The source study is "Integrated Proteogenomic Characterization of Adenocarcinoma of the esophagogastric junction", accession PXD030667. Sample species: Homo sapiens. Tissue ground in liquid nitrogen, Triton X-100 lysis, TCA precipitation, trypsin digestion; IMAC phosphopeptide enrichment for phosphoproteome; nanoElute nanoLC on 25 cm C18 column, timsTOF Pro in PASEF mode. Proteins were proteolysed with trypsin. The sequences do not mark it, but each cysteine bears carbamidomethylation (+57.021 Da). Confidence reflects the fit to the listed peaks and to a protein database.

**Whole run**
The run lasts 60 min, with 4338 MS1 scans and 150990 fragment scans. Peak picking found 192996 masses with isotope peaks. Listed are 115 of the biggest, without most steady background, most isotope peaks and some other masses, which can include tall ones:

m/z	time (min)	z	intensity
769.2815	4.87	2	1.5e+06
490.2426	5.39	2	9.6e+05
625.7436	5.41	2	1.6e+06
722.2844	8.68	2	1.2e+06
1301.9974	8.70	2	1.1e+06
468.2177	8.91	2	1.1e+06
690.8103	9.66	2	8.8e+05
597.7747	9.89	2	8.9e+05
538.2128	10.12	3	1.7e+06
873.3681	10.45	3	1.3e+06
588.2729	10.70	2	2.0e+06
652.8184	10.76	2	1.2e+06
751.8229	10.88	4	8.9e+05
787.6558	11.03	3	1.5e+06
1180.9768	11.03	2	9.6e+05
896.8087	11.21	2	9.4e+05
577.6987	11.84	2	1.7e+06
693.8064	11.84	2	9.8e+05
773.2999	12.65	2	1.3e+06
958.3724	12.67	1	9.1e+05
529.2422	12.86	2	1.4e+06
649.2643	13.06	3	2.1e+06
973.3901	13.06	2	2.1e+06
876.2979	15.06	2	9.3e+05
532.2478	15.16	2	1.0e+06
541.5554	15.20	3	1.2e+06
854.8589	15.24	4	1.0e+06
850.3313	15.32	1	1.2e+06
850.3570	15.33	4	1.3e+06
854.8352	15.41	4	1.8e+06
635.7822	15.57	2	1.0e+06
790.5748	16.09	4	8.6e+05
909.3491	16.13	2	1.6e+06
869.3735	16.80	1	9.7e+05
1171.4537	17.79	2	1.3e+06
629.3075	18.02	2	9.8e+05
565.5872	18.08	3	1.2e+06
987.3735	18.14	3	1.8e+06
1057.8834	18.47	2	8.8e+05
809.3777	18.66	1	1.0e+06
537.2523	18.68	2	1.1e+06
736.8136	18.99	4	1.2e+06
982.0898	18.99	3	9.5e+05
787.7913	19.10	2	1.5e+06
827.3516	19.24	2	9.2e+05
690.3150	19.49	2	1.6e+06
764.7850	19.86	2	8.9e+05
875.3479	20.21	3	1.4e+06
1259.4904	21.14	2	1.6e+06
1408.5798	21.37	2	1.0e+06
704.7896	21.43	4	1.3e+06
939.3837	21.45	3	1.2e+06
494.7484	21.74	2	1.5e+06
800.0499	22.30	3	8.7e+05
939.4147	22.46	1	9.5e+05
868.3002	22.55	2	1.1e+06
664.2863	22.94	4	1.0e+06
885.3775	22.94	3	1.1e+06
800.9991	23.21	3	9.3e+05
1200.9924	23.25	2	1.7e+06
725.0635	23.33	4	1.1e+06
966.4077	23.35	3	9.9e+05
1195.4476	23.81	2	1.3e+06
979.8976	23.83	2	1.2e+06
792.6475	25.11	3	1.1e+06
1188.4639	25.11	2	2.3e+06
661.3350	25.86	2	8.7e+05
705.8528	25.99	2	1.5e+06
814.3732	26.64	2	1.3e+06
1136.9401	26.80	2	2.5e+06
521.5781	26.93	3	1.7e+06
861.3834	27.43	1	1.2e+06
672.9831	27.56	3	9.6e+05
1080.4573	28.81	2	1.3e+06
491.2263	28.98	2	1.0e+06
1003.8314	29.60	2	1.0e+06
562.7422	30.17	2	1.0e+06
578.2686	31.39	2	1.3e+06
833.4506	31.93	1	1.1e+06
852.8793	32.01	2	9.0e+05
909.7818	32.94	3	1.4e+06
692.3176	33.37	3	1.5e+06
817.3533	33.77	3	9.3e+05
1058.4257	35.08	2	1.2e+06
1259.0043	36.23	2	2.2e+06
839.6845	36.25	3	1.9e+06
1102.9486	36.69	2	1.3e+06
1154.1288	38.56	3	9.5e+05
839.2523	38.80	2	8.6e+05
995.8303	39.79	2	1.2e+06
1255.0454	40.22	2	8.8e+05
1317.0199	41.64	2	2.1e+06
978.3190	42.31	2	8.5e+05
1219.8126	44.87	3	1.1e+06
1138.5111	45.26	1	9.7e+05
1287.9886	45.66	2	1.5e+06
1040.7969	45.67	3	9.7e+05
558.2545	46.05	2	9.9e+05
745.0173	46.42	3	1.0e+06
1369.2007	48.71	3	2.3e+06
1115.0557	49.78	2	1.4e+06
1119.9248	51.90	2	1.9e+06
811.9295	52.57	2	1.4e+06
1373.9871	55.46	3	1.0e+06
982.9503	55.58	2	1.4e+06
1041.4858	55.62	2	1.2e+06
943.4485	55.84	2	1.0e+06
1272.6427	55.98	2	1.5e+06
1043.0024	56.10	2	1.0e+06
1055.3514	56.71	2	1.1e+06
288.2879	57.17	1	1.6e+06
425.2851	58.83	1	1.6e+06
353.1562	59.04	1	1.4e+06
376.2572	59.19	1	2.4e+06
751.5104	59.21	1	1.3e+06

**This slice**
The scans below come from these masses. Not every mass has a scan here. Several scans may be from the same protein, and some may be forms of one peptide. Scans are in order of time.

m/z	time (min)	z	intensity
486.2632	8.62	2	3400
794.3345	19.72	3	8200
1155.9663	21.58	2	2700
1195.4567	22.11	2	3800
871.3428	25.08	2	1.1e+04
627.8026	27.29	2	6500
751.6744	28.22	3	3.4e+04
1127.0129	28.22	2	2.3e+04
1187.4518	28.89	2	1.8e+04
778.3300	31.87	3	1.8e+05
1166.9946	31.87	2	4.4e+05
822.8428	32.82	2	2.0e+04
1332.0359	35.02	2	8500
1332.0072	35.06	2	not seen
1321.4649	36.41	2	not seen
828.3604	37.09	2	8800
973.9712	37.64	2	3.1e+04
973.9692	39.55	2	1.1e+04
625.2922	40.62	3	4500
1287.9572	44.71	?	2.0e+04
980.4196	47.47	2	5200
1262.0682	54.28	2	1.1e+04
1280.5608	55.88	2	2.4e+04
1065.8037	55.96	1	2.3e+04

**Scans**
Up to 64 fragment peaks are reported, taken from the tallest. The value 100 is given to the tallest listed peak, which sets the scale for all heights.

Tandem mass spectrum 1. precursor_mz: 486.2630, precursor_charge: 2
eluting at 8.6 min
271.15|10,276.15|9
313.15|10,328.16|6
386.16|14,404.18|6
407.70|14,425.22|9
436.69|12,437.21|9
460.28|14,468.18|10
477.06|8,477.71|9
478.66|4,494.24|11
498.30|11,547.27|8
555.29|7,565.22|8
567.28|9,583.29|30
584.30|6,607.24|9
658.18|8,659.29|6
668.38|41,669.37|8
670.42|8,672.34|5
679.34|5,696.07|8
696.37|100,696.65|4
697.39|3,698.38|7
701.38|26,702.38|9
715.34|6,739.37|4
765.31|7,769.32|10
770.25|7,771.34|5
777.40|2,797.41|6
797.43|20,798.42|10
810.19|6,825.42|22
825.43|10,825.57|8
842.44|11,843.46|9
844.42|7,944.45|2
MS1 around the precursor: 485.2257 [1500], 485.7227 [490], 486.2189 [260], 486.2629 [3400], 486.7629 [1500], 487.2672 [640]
Interpreted peaks:
| m/z | ion |
|---|---|
| 276.15 | y2+ +EK |
| 460.28 | y4+ +AL |
| 701.38 | y7+ +PGS |
| 271.15 | b2+ +NR |
| 425.22 | b4+ +PG |
| 583.29 | b6+ +SA |
| 696.37 | b7+ +L |
| 825.42 | b8+ +E |
| 494.24 | b5-H2O+ |
| 679.34 | b7-NH3+ |
| 555.29 | a6+ |
| 668.38 | a7+ |
| 313.15 | PGSA internal |
Best candidate: NRPGSALEK
Probability correct: 0.85
From: Cytochrome b-c1 complex subunit 1, mitochondrial (UQCRC1, P31930)

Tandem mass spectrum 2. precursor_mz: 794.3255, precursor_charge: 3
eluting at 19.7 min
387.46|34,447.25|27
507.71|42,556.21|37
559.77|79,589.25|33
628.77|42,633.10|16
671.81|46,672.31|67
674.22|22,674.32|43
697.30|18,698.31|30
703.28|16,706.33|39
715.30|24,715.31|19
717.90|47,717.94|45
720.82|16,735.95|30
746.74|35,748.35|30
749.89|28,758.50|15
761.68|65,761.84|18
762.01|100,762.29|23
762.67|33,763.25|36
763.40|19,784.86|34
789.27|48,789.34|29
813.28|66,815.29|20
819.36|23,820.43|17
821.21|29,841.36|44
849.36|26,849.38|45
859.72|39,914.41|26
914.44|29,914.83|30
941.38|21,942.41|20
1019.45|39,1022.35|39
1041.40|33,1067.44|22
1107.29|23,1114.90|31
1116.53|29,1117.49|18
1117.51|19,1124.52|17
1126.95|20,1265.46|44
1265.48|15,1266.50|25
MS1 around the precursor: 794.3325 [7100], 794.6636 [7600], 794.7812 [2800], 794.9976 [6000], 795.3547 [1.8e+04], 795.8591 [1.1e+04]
Interpreted peaks:
| m/z | ion |
|---|---|
| 447.25 | y4+ |
| 748.35 | y7+ +EGD |
| 1019.45 | y10+ +EAA |
| 1116.53 | y11+ +P |
| 671.81 | y13++ +PE |
| 784.86 | y15++ +PE |
| 849.38 | y16++ +E |
| 1126.95 | y20++ |
| 813.28 | b6+ |
| 1265.48 | b10+ |
| 715.31 | b6-H3PO4+ |
| 1022.35 | b8-NH3+ |
| 697.30 | b12-H3PO4++ |
| 761.68 | p-H3PO4+++ |
| 762.01 | p-H3PO4+++ isotope |
Best candidate: KS[Phospho]CVEEPEPEPEAAEGDGDKK
Probability correct: 0.90
From: Hepatoma-derived growth factor (HDGF, P51858)

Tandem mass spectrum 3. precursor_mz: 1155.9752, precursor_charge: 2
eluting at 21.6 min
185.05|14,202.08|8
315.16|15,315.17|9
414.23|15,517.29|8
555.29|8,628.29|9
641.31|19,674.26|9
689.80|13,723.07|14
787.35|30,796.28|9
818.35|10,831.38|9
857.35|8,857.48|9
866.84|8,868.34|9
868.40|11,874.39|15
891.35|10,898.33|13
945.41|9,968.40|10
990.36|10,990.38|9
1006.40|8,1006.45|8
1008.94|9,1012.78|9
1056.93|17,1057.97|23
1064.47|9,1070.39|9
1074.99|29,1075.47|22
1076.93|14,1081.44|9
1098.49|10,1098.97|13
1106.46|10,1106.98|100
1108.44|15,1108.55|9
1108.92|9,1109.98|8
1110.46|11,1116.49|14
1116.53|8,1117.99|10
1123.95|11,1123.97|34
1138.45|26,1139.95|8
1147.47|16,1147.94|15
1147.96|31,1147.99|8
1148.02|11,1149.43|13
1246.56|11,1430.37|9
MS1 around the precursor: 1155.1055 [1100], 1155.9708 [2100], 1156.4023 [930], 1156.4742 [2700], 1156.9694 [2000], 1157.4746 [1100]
Interpreted peaks: -
Best candidate: not identified

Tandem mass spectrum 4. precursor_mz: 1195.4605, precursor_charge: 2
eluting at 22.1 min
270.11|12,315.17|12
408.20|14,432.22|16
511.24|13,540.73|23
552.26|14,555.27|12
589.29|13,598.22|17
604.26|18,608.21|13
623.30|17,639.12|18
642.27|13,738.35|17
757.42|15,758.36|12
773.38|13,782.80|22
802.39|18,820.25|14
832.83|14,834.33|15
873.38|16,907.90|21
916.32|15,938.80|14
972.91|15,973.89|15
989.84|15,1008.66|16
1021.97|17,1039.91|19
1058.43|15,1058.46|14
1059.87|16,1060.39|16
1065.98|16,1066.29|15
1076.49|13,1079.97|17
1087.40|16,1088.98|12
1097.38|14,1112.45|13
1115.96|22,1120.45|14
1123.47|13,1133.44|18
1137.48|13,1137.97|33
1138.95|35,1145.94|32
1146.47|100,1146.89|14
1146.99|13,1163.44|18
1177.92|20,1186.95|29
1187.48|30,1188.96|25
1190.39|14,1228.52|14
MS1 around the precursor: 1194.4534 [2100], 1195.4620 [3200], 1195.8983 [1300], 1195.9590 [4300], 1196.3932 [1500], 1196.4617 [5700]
Interpreted peaks:
| m/z | ion |
|---|---|
| 408.20 | y4+ |
| 552.26 | y6+ +GS |
| 315.17 | b3+ +NSL |
| 758.36 | b8+ |
| 873.38 | b9+ +D |
| 555.27 | b6-NH3+ |
| 1146.47 | p-H3PO4++ |
| 1163.44 | p-CH4SO++ |
| 1186.95 | p-NH3++ |
Best candidate: NSLVTGGEDDRM[Oxidation]S[Phospho]VNS[Phospho]GSSSSK
Probability correct: 0.15
Could also be: NSLVTGGEDDRM[Oxidation]S[Phospho]VNSGS[Phospho]SSSK [0.10]; NSLVTGGEDDRM[Oxidation]SVNS[Phospho]GS[Phospho]SSSK [0.05]
From: Cohesin subunit SA-1 (STAG1, Q8WVM7), if the peptide is right

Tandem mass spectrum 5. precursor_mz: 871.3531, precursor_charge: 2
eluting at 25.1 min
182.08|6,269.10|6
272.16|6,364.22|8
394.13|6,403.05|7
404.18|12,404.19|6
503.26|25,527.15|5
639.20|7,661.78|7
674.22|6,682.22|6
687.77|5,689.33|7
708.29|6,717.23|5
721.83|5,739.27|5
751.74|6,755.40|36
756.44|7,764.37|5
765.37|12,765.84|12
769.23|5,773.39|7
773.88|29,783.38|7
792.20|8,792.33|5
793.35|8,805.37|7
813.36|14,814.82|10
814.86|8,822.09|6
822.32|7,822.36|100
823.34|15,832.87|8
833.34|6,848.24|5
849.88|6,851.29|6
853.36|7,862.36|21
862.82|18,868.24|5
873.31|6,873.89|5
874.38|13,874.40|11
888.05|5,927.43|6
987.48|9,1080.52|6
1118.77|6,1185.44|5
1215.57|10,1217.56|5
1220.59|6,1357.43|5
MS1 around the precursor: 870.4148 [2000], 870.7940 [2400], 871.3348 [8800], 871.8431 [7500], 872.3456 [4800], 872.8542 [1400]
Interpreted peaks: -
Best candidate: unassigned

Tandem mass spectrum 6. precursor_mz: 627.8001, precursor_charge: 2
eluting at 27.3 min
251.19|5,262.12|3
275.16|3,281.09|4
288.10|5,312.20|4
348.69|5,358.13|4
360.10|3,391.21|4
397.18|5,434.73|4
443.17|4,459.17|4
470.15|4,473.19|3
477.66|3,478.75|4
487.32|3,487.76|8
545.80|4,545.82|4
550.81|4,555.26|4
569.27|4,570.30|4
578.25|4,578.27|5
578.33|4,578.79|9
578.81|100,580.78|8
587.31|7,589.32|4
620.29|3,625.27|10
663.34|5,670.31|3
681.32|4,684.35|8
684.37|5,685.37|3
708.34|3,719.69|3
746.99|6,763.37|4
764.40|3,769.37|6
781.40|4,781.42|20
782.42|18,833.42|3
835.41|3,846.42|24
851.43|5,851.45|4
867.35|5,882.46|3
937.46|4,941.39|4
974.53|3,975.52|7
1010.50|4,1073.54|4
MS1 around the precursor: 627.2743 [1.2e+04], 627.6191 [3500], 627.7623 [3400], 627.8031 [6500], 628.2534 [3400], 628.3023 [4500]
Interpreted peaks:
| m/z | ion |
|---|---|
| 487.32 | y4+ |
| 846.42 | y7+ +DED |
| 974.53 | y8+ +K |
| 487.76 | y8++ |
| 281.09 | b2+ +S[Phospho]L |
| 867.35 | b7+ |
| 478.75 | y8-H2O++ |
| 670.31 | b6-H3PO4+ |
| 769.37 | b7-H3PO4+ |
| 882.46 | b8-H3PO4+ |
| 1010.50 | b9-H3PO4+ |
| 578.81 | p-H3PO4++ |
| 360.10 | DED internal |
Best candidate: S[Phospho]LKDEDVLQK
Probability correct: 0.99
From: Very-long-chain enoyl-CoA reductase (TECR, Q9NZ01)

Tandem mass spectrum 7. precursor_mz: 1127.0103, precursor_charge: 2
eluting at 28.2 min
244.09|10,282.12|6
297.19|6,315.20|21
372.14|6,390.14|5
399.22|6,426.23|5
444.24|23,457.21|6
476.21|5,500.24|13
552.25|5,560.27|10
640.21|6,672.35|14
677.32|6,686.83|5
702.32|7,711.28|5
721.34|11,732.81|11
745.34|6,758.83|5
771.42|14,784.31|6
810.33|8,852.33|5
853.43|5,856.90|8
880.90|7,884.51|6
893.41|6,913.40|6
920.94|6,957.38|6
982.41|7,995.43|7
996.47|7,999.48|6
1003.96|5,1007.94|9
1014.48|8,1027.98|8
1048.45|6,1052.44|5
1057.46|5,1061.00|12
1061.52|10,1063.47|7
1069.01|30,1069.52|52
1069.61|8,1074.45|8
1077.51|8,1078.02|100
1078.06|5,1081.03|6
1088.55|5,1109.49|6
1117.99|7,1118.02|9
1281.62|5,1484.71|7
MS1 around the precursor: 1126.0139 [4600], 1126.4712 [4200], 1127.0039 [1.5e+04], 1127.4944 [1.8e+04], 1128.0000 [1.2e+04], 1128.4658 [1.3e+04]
Interpreted peaks:
| m/z | ion |
|---|---|
| 315.20 | y3+ +PAK |
| 444.24 | y4+ +E |
| 672.35 | y6+ +ID |
| 771.42 | y7+ +V |
| 884.51 | y8+ +L |
| 1069.61 | y10+ +GK |
| 500.24 | b5+ |
| 297.19 | y3-H2O+ |
| 426.23 | y4-H2O+ |
| 957.38 | b10-H3PO4+ |
| 732.81 | b14-H2O++ |
| 920.94 | b18-H3PO4++ |
| 1078.02 | p-H3PO4++ |
| 1118.02 | p-H2O++ |
Best candidate: KGNAEGSS[Phospho]DEEGKLVIDEPAK
Probability correct: 0.55
Could also be: KGNAEGS[Phospho]SDEEGKLVIDEPAK [0.35]
From: Hepatoma-derived growth factor (HDGF, P51858)

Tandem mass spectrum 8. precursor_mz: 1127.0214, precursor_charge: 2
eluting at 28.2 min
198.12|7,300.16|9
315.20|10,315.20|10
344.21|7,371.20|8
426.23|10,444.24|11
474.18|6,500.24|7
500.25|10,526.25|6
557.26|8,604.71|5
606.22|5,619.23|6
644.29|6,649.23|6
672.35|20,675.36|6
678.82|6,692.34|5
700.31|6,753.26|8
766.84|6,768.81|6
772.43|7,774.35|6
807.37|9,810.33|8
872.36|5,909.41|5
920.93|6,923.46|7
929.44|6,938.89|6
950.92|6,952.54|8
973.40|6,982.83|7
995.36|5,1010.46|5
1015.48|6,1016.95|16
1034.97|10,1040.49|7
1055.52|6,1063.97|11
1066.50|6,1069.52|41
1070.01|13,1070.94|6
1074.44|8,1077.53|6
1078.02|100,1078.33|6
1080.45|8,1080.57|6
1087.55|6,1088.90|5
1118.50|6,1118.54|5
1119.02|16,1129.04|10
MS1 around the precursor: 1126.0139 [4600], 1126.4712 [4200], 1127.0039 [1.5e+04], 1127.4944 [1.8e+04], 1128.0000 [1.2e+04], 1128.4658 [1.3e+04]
Interpreted peaks:
| m/z | ion |
|---|---|
| 315.20 | y3+ +PAK |
| 444.24 | y4+ +E |
| 672.35 | y6+ +ID |
| 300.16 | b3+ +KGN |
| 371.20 | b4+ +A |
| 500.24 | b5+ +E |
| 557.26 | b6+ +G |
| 644.29 | b7+ +S |
| 426.23 | y4-H2O+ |
| 920.93 | b18-H3PO4++ |
| 1078.02 | p-H3PO4++ |
| 1118.50 | p-NH3++ |
Best candidate: KGNAEGSS[Phospho]DEEGKLVIDEPAK
Probability correct: 0.80
Could also be: KGNAEGS[Phospho]SDEEGKLVIDEPAK [0.10]
From: Hepatoma-derived growth factor (HDGF, P51858)

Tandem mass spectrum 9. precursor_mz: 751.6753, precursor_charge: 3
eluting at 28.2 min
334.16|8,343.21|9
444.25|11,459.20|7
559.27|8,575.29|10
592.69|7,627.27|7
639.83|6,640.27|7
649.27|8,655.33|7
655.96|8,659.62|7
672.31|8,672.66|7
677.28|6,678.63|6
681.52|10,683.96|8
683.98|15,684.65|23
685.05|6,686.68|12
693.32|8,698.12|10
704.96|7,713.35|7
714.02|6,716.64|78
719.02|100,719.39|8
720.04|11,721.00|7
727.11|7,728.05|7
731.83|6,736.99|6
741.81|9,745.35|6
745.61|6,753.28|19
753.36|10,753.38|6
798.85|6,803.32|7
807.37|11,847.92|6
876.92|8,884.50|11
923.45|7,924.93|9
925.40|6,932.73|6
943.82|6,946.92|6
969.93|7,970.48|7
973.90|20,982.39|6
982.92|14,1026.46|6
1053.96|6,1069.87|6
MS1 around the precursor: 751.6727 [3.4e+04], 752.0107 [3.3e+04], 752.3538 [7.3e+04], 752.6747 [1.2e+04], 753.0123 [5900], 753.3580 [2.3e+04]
Interpreted peaks:
| m/z | ion |
|---|---|
| 444.25 | y4+ |
| 559.27 | y5+ +D |
| 884.50 | y8+ +LVI |
| 741.81 | b14++ |
| 969.93 | b18++ |
| 1053.96 | b20++ +PA |
| 655.33 | y6-NH3+ |
| 713.35 | y13-NH3++ |
| 627.27 | b7-NH3+ |
| 719.02 | p-H3PO4+++ |
Best candidate: KGNAEGSS[Phospho]DEEGKLVIDEPAK
Probability correct: 0.55
Could also be: KGNAEGS[Phospho]SDEEGKLVIDEPAK [0.35]
From: Hepatoma-derived growth factor (HDGF, P51858)

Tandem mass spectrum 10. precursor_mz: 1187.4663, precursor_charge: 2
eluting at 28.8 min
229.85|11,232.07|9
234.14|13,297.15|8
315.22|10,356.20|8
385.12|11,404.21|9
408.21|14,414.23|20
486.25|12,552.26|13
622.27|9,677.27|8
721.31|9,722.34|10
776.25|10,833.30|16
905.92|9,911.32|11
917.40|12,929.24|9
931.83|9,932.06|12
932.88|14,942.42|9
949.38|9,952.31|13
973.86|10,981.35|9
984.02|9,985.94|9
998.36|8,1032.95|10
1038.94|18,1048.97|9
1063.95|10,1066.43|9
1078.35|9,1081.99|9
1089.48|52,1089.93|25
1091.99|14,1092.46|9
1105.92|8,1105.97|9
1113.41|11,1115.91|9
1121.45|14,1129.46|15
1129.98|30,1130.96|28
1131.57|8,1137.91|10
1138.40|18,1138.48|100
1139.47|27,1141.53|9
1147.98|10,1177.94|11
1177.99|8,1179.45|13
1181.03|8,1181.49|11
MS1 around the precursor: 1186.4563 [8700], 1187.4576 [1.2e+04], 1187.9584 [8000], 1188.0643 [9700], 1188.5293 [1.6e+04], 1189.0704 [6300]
Interpreted peaks:
| m/z | ion |
|---|---|
| 234.14 | y2+ +SK |
| 408.21 | y4+ +SS |
| 552.26 | y6+ +GS |
| 833.30 | y8+ +NS[Phospho] |
| 414.23 | b4+ |
| 931.83 | b17-NH3++ |
| 1138.48 | p-H3PO4++ |
Best candidate: NSLVTGGEDDRMS[Phospho]VNS[Phospho]GSSSSK
Probability correct: 0.40
Could also be: NSLVT[Phospho]GGEDDRMSVNS[Phospho]GSSSSK [0.05]
From: Cohesin subunit SA-1 (STAG1, Q8WVM7), if the peptide is right

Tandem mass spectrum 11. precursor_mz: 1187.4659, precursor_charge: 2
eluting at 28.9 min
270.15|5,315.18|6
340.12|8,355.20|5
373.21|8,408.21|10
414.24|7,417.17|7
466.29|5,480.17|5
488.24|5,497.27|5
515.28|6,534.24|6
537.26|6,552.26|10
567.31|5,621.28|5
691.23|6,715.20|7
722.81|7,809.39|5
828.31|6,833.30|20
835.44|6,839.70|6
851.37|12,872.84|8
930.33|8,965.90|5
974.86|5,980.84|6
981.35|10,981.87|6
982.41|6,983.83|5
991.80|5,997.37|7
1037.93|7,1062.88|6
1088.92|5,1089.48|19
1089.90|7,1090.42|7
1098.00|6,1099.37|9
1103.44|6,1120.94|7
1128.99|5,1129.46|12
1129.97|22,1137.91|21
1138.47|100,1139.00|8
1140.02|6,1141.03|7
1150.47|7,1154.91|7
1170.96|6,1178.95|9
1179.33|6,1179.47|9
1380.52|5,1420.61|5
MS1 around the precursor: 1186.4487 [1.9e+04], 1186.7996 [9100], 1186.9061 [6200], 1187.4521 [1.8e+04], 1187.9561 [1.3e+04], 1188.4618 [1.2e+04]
Interpreted peaks:
| m/z | ion |
|---|---|
| 408.21 | y4+ |
| 552.26 | y6+ +GS |
| 833.30 | y8+ +NS[Phospho] |
| 1099.37 | y10+ +S[Phospho]V |
| 930.33 | y17++ |
| 980.84 | y18++ +T |
| 414.24 | b4+ |
| 515.28 | b5+ +T |
| 534.24 | y6-H2O+ |
| 621.28 | y7-H3PO4+ |
| 1037.93 | y20-H3PO4++ |
| 497.27 | b5-H2O+ |
| 974.86 | b18-H2O++ |
| 1138.47 | p-H3PO4++ |
| 1178.95 | p-NH3++ |
Best candidate: NSLVTGGEDDRMS[Phospho]VNS[Phospho]GSSSSK
Probability correct: 0.65
Could also be: NSLVTGGEDDRMS[Phospho]VNSGS[Phospho]SSSK [0.15]; NSLVTGGEDDRMS[Phospho]VNSGSSSS[Phospho]K [0.05]
From: Cohesin subunit SA-1 (STAG1, Q8WVM7)

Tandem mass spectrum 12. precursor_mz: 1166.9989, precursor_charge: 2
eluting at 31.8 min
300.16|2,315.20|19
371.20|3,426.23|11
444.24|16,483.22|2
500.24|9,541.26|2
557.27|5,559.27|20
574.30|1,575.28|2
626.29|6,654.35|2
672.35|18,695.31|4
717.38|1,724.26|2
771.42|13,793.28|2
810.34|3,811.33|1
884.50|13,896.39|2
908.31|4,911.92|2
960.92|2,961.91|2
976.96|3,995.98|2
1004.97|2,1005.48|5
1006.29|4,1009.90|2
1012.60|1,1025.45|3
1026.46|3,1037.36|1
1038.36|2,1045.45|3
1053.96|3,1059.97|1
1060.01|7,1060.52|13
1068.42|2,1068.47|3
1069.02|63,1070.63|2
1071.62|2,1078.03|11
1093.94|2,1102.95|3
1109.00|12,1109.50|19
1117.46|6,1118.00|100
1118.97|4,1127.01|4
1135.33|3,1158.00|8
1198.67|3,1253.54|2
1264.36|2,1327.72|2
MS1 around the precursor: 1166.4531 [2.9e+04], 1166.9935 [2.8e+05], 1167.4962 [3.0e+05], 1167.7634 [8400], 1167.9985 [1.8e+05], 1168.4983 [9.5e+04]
Interpreted peaks:
| m/z | ion |
|---|---|
| 315.20 | y3+ +PAK |
| 444.24 | y4+ +E |
| 559.27 | y5+ +D |
| 672.35 | y6+ +I |
| 771.42 | y7+ +V |
| 884.50 | y8+ +L |
| 1012.60 | y9+ +K |
| 1198.67 | y11+ +EG |
| 1102.95 | y20++ |
| 300.16 | b3+ +KGN |
| 371.20 | b4+ +A |
| 500.24 | b5+ +E |
| 557.27 | b6+ +G |
| 724.26 | b7+ +S[Phospho] |
| 1006.29 | b9+ +S[Phospho]D |
| 1135.33 | b10+ +E |
| 1264.36 | b11+ +E |
| 1009.90 | b18++ |
| 1093.94 | b20++ +PA |
| 426.23 | y4-H2O+ |
| 541.26 | y5-H2O+ |
| 654.35 | y6-H2O+ |
| 1025.45 | y19-H3PO4++ |
| 1053.96 | y20-H3PO4++ |
| 483.22 | b5-NH3+ |
| 626.29 | b7-H3PO4+ |
| 793.28 | b8-H3PO4+ |
| 908.31 | b9-H3PO4+ |
| 1037.36 | b10-H3PO4+ |
| 896.39 | b17-H3PO4++ |
| 1118.00 | p-H3PO4++ |
| 1158.00 | p-H2O++ |
| 1038.36 | b10-H3PO4+ isotope |
Best candidate: KGNAEGS[Phospho]S[Phospho]DEEGKLVIDEPAK
Probability correct: 0.99
From: Hepatoma-derived growth factor (HDGF, P51858)

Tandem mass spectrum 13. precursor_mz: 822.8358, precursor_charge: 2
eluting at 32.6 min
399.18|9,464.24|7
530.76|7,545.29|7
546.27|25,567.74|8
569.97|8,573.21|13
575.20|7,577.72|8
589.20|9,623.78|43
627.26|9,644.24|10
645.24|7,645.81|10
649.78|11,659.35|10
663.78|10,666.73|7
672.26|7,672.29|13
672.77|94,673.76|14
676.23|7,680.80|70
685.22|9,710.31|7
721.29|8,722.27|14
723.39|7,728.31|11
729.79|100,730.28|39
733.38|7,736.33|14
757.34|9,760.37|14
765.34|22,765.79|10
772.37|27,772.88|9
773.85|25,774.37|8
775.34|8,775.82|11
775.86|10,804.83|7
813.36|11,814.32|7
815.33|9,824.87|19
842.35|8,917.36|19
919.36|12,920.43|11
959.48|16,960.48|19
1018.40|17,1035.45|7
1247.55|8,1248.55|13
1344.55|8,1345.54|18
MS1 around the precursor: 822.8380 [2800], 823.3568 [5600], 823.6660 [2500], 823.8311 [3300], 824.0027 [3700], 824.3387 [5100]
Interpreted peaks:
| m/z | ion |
|---|---|
| 573.21 | y4+ |
| 644.24 | y5+ +A |
| 757.34 | y6+ +L |
| 917.36 | y7+ +C |
| 1018.40 | y8+ +T |
| 672.77 | y11++ +PND |
| 729.79 | y12++ +N |
| 627.26 | b6+ |
| 728.31 | b7+ +T |
| 546.27 | y5-H3PO4+ |
| 659.35 | y6-H3PO4+ |
| 920.43 | y8-H3PO4+ |
| 1035.45 | y9-H3PO4+ |
| 623.78 | y11-H3PO4++ |
| 680.80 | y12-H3PO4++ |
| 721.29 | y12-NH3++ |
| 710.31 | b7-H2O+ |
| 773.85 | p-H3PO4++ |
| 814.32 | p-NH3++ |
Best candidate: SVNPNDTCLAS[Phospho]CVK
Probability correct: 0.99
From: Tetraspanin-13 (TSPAN13, O95857)

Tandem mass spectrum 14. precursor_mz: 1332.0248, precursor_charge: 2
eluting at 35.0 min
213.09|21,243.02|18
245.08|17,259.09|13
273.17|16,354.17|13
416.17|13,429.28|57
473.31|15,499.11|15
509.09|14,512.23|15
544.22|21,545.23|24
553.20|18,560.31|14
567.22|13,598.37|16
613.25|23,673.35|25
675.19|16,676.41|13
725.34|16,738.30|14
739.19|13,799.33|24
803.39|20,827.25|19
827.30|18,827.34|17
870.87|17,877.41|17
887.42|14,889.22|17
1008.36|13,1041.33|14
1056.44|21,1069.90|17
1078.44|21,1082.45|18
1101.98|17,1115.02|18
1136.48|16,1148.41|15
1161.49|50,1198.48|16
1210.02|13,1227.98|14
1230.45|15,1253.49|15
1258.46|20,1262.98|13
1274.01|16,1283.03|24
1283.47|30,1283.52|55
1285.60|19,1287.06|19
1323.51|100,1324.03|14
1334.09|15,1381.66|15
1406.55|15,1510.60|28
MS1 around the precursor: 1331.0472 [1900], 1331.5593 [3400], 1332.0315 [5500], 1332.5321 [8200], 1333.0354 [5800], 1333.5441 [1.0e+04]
Interpreted peaks:
| m/z | ion |
|---|---|
| 429.28 | y4+ |
| 673.35 | y6+ +ED |
| 1161.49 | y10+ |
| 1510.60 | y13+ +EGY |
| 613.25 | b6-H3PO4+ |
| 827.34 | b8-H3PO4+ |
| 1283.03 | p-H3PO4++ |
| 1323.51 | p-NH3++ |
Best candidate: LGEEDS[Phospho]DVDIEGYDDEEEDGKPK
Probability correct: 0.90
From: Isoform 16 of Transcription initiation factor TFIID subunit 1 (TAF1, P21675-16)

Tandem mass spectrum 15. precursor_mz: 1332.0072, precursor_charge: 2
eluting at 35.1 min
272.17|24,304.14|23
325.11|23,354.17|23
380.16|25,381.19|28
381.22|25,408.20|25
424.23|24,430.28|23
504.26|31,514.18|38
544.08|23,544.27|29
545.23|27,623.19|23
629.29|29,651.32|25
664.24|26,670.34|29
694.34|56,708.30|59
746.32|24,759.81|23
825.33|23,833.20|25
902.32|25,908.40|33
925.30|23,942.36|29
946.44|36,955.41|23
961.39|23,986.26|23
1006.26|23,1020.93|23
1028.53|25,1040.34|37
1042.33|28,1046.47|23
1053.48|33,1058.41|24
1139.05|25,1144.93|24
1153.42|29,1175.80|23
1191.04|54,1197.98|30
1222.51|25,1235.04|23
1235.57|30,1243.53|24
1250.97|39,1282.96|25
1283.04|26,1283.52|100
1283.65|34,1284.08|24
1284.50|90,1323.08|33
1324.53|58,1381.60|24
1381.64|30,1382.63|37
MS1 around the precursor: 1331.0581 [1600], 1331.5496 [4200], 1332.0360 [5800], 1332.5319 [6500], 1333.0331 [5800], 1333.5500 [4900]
Interpreted peaks:
| m/z | ion |
|---|---|
| 1046.47 | y9+ |
| 1324.53 | y11+ +YD |
| 1381.60 | y12+ +G |
| 925.30 | b8+ |
| 1040.34 | b9+ +D |
| 1153.42 | b10+ +I |
| 1197.98 | y21-H3PO4++ |
| 942.36 | b9-H3PO4+ |
| 1283.04 | p-H3PO4++ |
Best candidate: LGEEDS[Phospho]DVDIEGYDDEEEDGKPK
Probability correct: 0.90
From: Isoform 16 of Transcription initiation factor TFIID subunit 1 (TAF1, P21675-16)

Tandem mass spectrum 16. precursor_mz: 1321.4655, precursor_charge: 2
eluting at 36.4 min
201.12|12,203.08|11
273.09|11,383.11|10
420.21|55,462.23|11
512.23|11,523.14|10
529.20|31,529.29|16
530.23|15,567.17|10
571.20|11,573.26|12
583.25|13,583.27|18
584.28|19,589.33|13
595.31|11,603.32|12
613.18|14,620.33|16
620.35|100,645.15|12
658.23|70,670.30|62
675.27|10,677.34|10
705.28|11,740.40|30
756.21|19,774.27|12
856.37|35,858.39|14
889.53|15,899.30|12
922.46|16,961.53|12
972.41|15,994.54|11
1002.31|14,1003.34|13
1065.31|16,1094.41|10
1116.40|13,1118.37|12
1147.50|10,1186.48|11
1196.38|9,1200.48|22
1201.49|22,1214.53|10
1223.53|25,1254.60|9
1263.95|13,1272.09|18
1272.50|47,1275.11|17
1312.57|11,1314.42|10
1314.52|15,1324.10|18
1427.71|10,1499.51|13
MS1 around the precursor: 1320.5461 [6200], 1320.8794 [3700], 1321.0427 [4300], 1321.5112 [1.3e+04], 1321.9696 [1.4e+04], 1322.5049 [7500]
Interpreted peaks:
| m/z | ion |
|---|---|
| 420.21 | y4+ |
| 583.27 | y5+ +Y |
| 670.30 | y6+ +S |
| 856.37 | y7+ +W |
| 1200.48 | y10+ +DND |
| 1314.52 | y11+ +N |
| 756.21 | b6+ |
| 658.23 | b6-H3PO4+ |
| 1201.49 | y10+ isotope |
Best candidate: S[Phospho]ESDQEDNDDINDNDWSYGSEK
Probability correct: 0.75
Could also be: SES[Phospho]DQEDNDDINDNDWSYGSEK [0.15]
From: Ataxin-7-like protein 3 (ATXN7L3, Q14CW9)

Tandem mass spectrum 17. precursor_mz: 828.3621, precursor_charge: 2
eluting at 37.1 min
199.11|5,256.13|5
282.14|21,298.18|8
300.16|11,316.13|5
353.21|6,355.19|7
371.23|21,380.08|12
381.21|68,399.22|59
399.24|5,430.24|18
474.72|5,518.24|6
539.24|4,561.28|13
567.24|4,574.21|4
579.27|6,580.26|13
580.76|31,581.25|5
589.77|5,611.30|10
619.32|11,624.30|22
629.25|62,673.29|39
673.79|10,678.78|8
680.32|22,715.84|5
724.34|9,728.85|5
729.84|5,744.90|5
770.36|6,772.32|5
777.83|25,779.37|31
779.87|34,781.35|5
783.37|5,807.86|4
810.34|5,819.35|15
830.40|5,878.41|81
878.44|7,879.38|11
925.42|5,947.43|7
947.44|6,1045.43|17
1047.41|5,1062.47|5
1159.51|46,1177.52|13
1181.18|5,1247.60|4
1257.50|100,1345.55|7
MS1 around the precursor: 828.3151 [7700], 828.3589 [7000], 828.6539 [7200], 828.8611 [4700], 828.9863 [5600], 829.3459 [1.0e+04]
Interpreted peaks:
| m/z | ion |
|---|---|
| 430.24 | y4+ |
| 561.28 | y5+ +M |
| 724.34 | y6+ +Y |
| 878.41 | y8+ +PG |
| 1045.43 | y9+ +S[Phospho] |
| 1257.50 | y11+ +PD |
| 629.25 | y11++ |
| 678.78 | y12++ +V |
| 777.83 | y14++ +PT |
| 199.11 | b2+ +TP |
| 300.16 | b3+ +T |
| 399.22 | b4+ +V |
| 611.30 | b6+ +PD |
| 947.44 | y9-H3PO4+ |
| 1062.47 | y10-H3PO4+ |
| 1159.51 | y11-H3PO4+ |
| 580.26 | y11-H3PO4++ |
| 728.85 | y14-H3PO4++ |
| 282.14 | b3-H2O+ |
| 381.21 | b4-H2O+ |
| 680.32 | b7-H3PO4+ |
| 371.23 | a4+ |
| 779.37 | p-H3PO4++ |
| 819.35 | p-H2O++ |
| 298.18 | PTV internal |
| 779.87 | p-H3PO4++ isotope |
Best candidate: TPTVPDS[Phospho]PGYMGPTR
Probability correct: 0.99
From: Protein MTSS 2 (MTSS2, Q765P7)

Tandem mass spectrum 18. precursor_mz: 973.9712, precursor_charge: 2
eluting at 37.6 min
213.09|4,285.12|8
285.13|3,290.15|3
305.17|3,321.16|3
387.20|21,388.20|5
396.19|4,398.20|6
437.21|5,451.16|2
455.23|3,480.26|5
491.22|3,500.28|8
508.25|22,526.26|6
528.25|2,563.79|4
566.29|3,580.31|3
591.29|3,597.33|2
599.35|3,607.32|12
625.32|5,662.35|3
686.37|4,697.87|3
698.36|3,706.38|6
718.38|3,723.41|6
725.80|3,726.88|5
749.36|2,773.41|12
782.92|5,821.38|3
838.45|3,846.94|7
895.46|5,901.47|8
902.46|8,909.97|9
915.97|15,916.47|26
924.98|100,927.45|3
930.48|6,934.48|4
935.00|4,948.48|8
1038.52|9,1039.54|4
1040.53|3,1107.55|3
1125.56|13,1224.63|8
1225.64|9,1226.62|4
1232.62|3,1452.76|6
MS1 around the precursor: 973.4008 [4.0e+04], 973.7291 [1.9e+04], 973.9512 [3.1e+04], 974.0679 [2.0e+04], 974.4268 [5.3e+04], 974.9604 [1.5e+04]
Interpreted peaks:
| m/z | ion |
|---|---|
| 290.15 | y2+ +DR |
| 387.20 | y3+ +P |
| 500.28 | y4+ +I |
| 599.35 | y5+ +V |
| 773.41 | y7+ +SS |
| 901.47 | y8+ +Q |
| 1038.52 | y9+ +H |
| 1125.56 | y10+ +S |
| 1224.63 | y11+ +V |
| 662.35 | y12++ +V |
| 697.87 | y13++ +A |
| 782.92 | y15++ +IG |
| 846.94 | y16++ +Q |
| 1107.55 | y10-H2O+ |
| 838.45 | y16-NH3++ |
| 285.12 | b3-H3PO4+ |
| 398.20 | b4-H3PO4+ |
| 455.23 | b5-H3PO4+ |
| 526.26 | b6-H3PO4+ |
| 625.32 | b7-H3PO4+ |
| 948.48 | b10-H3PO4+ |
| 924.98 | p-H3PO4++ |
| 213.09 | PD internal |
| 698.36 | y13++ isotope |
| 1225.64 | y11+ isotope |
Best candidate: S[Phospho]SQIGAVVSHQSSVIPDR
Probability correct: 0.60
Could also be: SS[Phospho]QIGAVVSHQSSVIPDR [0.40]
From: Pyridoxine-5'-phosphate oxidase (PNPO, Q9NVS9)

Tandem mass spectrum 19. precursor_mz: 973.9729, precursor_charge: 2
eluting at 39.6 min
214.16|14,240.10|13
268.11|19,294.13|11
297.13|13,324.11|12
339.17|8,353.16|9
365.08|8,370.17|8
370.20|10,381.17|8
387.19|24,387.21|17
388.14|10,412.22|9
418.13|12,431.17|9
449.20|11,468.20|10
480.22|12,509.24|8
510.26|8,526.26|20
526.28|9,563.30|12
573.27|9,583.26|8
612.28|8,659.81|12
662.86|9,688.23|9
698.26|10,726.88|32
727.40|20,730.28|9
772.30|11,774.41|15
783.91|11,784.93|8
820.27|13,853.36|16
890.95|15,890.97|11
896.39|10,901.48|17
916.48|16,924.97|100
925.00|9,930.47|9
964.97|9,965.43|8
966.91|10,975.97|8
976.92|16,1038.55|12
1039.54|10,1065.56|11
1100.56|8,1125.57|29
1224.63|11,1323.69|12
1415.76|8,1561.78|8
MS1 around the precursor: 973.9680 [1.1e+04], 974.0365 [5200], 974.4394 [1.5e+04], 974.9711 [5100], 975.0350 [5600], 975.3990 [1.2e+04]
Interpreted peaks:
| m/z | ion |
|---|---|
| 387.19 | y3+ +PDR |
| 901.48 | y8+ |
| 1125.57 | y10+ +SH |
| 1224.63 | y11+ +V |
| 1323.69 | y12+ +V |
| 370.17 | y3-NH3+ |
| 774.41 | y15-NH3++ |
| 365.08 | b3-H2O+ |
| 526.26 | b6-H3PO4+ |
| 924.97 | p-H3PO4++ |
| 964.97 | p-H2O++ |
Best candidate: S[Phospho]SQIGAVVSHQSSVIPDR
Probability correct: 0.80
Could also be: SS[Phospho]QIGAVVSHQSSVIPDR [0.05]
From: Pyridoxine-5'-phosphate oxidase (PNPO, Q9NVS9)

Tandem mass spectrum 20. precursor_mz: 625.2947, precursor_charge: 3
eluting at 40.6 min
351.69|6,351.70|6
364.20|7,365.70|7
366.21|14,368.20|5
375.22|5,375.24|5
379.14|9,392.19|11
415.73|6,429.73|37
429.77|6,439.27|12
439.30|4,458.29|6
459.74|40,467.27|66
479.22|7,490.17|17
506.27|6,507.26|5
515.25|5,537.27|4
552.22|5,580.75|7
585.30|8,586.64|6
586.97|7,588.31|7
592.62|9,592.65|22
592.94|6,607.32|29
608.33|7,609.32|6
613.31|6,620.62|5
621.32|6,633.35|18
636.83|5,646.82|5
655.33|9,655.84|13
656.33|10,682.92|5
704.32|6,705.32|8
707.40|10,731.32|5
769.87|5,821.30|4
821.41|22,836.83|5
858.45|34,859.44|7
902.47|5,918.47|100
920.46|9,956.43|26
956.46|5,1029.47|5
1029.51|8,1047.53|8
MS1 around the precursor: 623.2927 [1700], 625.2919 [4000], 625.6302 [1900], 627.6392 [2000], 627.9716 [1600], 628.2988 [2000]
Interpreted peaks:
| m/z | ion |
|---|---|
| 506.27 | y4+ |
| 607.32 | y5+ +T |
| 821.41 | y7+ +DV |
| 918.47 | y8+ +P |
| 459.74 | y8++ |
| 704.32 | y12++ |
| 368.20 | b4+ |
| 467.27 | b5+ +V |
| 731.32 | b7+ +PS[Phospho] |
| 956.43 | b9+ +PQ |
| 655.33 | y12-H3PO4++ |
| 633.35 | b7-H3PO4+ |
| 365.70 | b8-H3PO4++ |
| 858.45 | b9-H3PO4+ |
| 429.73 | b9-H3PO4++ |
| 585.30 | b12-H3PO4++ |
| 592.65 | p-H3PO4+++ |
| 490.17 | PS[Phospho]PQ internal |
| 537.27 | PQPDV internal |
Best candidate: RGPGVPS[Phospho]PQPDVTMLSR
Probability correct: 0.99
From: Biogenesis of lysosome-related organelles complex 1 subunit 1 (BLOC1S1, P78537)

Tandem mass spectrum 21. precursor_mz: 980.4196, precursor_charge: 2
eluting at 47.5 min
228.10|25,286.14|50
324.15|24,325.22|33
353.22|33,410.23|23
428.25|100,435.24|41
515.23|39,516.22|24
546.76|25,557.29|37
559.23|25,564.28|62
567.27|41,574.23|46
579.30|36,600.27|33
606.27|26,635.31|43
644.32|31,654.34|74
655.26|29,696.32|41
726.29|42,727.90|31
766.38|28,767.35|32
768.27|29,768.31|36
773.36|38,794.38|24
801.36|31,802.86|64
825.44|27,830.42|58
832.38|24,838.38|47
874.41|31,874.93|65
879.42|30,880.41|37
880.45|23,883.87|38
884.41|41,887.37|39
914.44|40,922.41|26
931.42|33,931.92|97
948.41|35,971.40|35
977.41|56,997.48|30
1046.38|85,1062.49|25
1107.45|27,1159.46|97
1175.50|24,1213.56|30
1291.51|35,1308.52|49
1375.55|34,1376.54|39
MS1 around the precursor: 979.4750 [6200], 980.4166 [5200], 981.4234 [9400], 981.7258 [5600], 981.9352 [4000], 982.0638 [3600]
Interpreted peaks:
| m/z | ion |
|---|---|
| 435.24 | y3+ +LM[Oxidation]R |
| 564.28 | y4+ +E |
| 1046.38 | y8+ |
| 1159.46 | y9+ +L |
| 1375.55 | y11+ +SE |
| 801.36 | b8+ |
| 914.44 | b9+ +L |
| 948.41 | y8-H3PO4+ |
| 567.27 | b6-H2O+ |
| 773.36 | a8+ |
| 931.42 | p-H3PO4++ |
| 971.40 | p-H2O++ |
| 286.14 | GLD internal |
| 1376.54 | y11+ isotope |
Best candidate: GIGLDESELDS[Phospho]EAELM[Oxidation]R
Probability correct: 0.90
From: Trimethylguanosine synthase (TGS1, Q96RS0)

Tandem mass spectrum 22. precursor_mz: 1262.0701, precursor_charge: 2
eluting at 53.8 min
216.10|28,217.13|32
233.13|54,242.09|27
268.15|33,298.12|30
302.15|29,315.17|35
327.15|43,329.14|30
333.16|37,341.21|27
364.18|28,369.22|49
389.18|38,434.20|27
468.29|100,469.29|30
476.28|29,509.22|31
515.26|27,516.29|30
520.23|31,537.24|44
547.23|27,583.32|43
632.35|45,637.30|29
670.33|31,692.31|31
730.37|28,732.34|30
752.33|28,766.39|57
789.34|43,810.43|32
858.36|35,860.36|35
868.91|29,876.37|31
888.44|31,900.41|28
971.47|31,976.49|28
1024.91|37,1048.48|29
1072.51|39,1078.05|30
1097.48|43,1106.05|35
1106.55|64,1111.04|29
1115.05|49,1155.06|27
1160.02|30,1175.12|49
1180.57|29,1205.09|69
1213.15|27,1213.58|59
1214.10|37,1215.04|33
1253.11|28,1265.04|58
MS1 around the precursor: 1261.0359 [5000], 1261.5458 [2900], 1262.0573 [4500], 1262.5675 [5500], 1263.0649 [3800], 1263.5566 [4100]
Interpreted peaks: -
Best candidate: unassigned

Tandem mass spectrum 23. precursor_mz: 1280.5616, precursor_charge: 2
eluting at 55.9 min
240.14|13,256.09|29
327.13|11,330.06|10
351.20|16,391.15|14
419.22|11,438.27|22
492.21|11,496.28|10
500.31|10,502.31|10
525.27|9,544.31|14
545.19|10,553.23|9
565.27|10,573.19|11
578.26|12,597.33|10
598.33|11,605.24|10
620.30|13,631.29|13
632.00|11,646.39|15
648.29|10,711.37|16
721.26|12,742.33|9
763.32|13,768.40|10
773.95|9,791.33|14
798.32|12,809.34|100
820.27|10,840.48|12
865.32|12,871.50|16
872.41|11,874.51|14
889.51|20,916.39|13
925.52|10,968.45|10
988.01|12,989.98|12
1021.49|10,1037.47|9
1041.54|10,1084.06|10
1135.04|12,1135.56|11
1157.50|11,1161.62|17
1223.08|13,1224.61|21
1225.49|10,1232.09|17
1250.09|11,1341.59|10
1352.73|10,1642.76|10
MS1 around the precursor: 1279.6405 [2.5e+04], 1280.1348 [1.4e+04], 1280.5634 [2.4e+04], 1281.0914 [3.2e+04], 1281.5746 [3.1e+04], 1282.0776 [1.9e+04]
Interpreted peaks:
| m/z | ion |
|---|---|
| 809.34 | y7+ |
| 1037.47 | y9+ +DI |
| 648.29 | b6+ |
| 763.32 | b7+ +D |
| 711.37 | y7-H3PO4+ |
| 791.33 | y7-H2O+ |
| 256.09 | b3-H2O+ |
| 620.30 | a6+ |
Best candidate: DASVFQDESNMSVLDIPSAT[Phospho]PEK
Probability correct: 0.50
Could also be: DASVFQDESNMSVLDIPS[Phospho]ATPEK [0.10]
From: Isoform 16 of Transcription initiation factor TFIID subunit 1 (TAF1, P21675-16) (or a close relative), if the peptide is right

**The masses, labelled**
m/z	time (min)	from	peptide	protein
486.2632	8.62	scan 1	NRPGSALEK	UQCRC1
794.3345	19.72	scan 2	KS[Phospho]CVEEPEPEPEAAEGDGDKK	HDGF
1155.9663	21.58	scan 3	not assigned	-
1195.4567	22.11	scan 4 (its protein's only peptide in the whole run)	NSLVTGGEDDRM[Oxidation]S[Phospho]VNS[Phospho]GSSSSK (only a guess)	STAG1, if the peptide is right (rests on one peptide)
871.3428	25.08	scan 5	not assigned	-
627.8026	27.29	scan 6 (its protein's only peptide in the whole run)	S[Phospho]LKDEDVLQK	TECR (rests on one peptide)
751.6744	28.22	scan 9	KGNAEGSS[Phospho]DEEGKLVIDEPAK (site uncertain)	HDGF
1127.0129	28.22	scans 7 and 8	KGNAEGSS[Phospho]DEEGKLVIDEPAK (site uncertain)	HDGF
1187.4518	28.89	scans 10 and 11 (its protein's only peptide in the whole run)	NSLVTGGEDDRMS[Phospho]VNS[Phospho]GSSSSK (site uncertain)	STAG1 (rests on one peptide)
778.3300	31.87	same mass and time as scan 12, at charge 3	KGNAEGS[Phospho]S[Phospho]DEEGKLVIDEPAK	HDGF
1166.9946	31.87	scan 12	KGNAEGS[Phospho]S[Phospho]DEEGKLVIDEPAK	HDGF
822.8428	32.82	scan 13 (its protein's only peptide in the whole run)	SVNPNDTCLAS[Phospho]CVK	TSPAN13 (rests on one peptide)
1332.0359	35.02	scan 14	LGEEDS[Phospho]DVDIEGYDDEEEDGKPK	TAF1
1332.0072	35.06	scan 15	LGEEDS[Phospho]DVDIEGYDDEEEDGKPK	TAF1
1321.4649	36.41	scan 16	S[Phospho]ESDQEDNDDINDNDWSYGSEK (site uncertain)	ATXN7L3
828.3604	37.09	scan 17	TPTVPDS[Phospho]PGYMGPTR	MTSS2
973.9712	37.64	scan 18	S[Phospho]SQIGAVVSHQSSVIPDR (site uncertain)	PNPO
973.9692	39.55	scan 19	S[Phospho]SQIGAVVSHQSSVIPDR (site uncertain)	PNPO
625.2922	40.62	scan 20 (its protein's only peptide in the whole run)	RGPGVPS[Phospho]PQPDVTMLSR	BLOC1S1 (rests on one peptide)
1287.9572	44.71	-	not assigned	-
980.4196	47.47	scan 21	GIGLDESELDS[Phospho]EAELM[Oxidation]R	TGS1
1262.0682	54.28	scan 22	not assigned	-
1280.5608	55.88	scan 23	DASVFQDESNMSVLDIPSAT[Phospho]PEK (uncertain)	TAF1 (or a close relative), if the peptide is right
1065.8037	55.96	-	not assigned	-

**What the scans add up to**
- Scans 2, 7, 8, 9 and 12: 2 peptides of Hepatoma-derived growth factor (HDGF, P51858). These scans cover residues 106-146 of its 240 residues.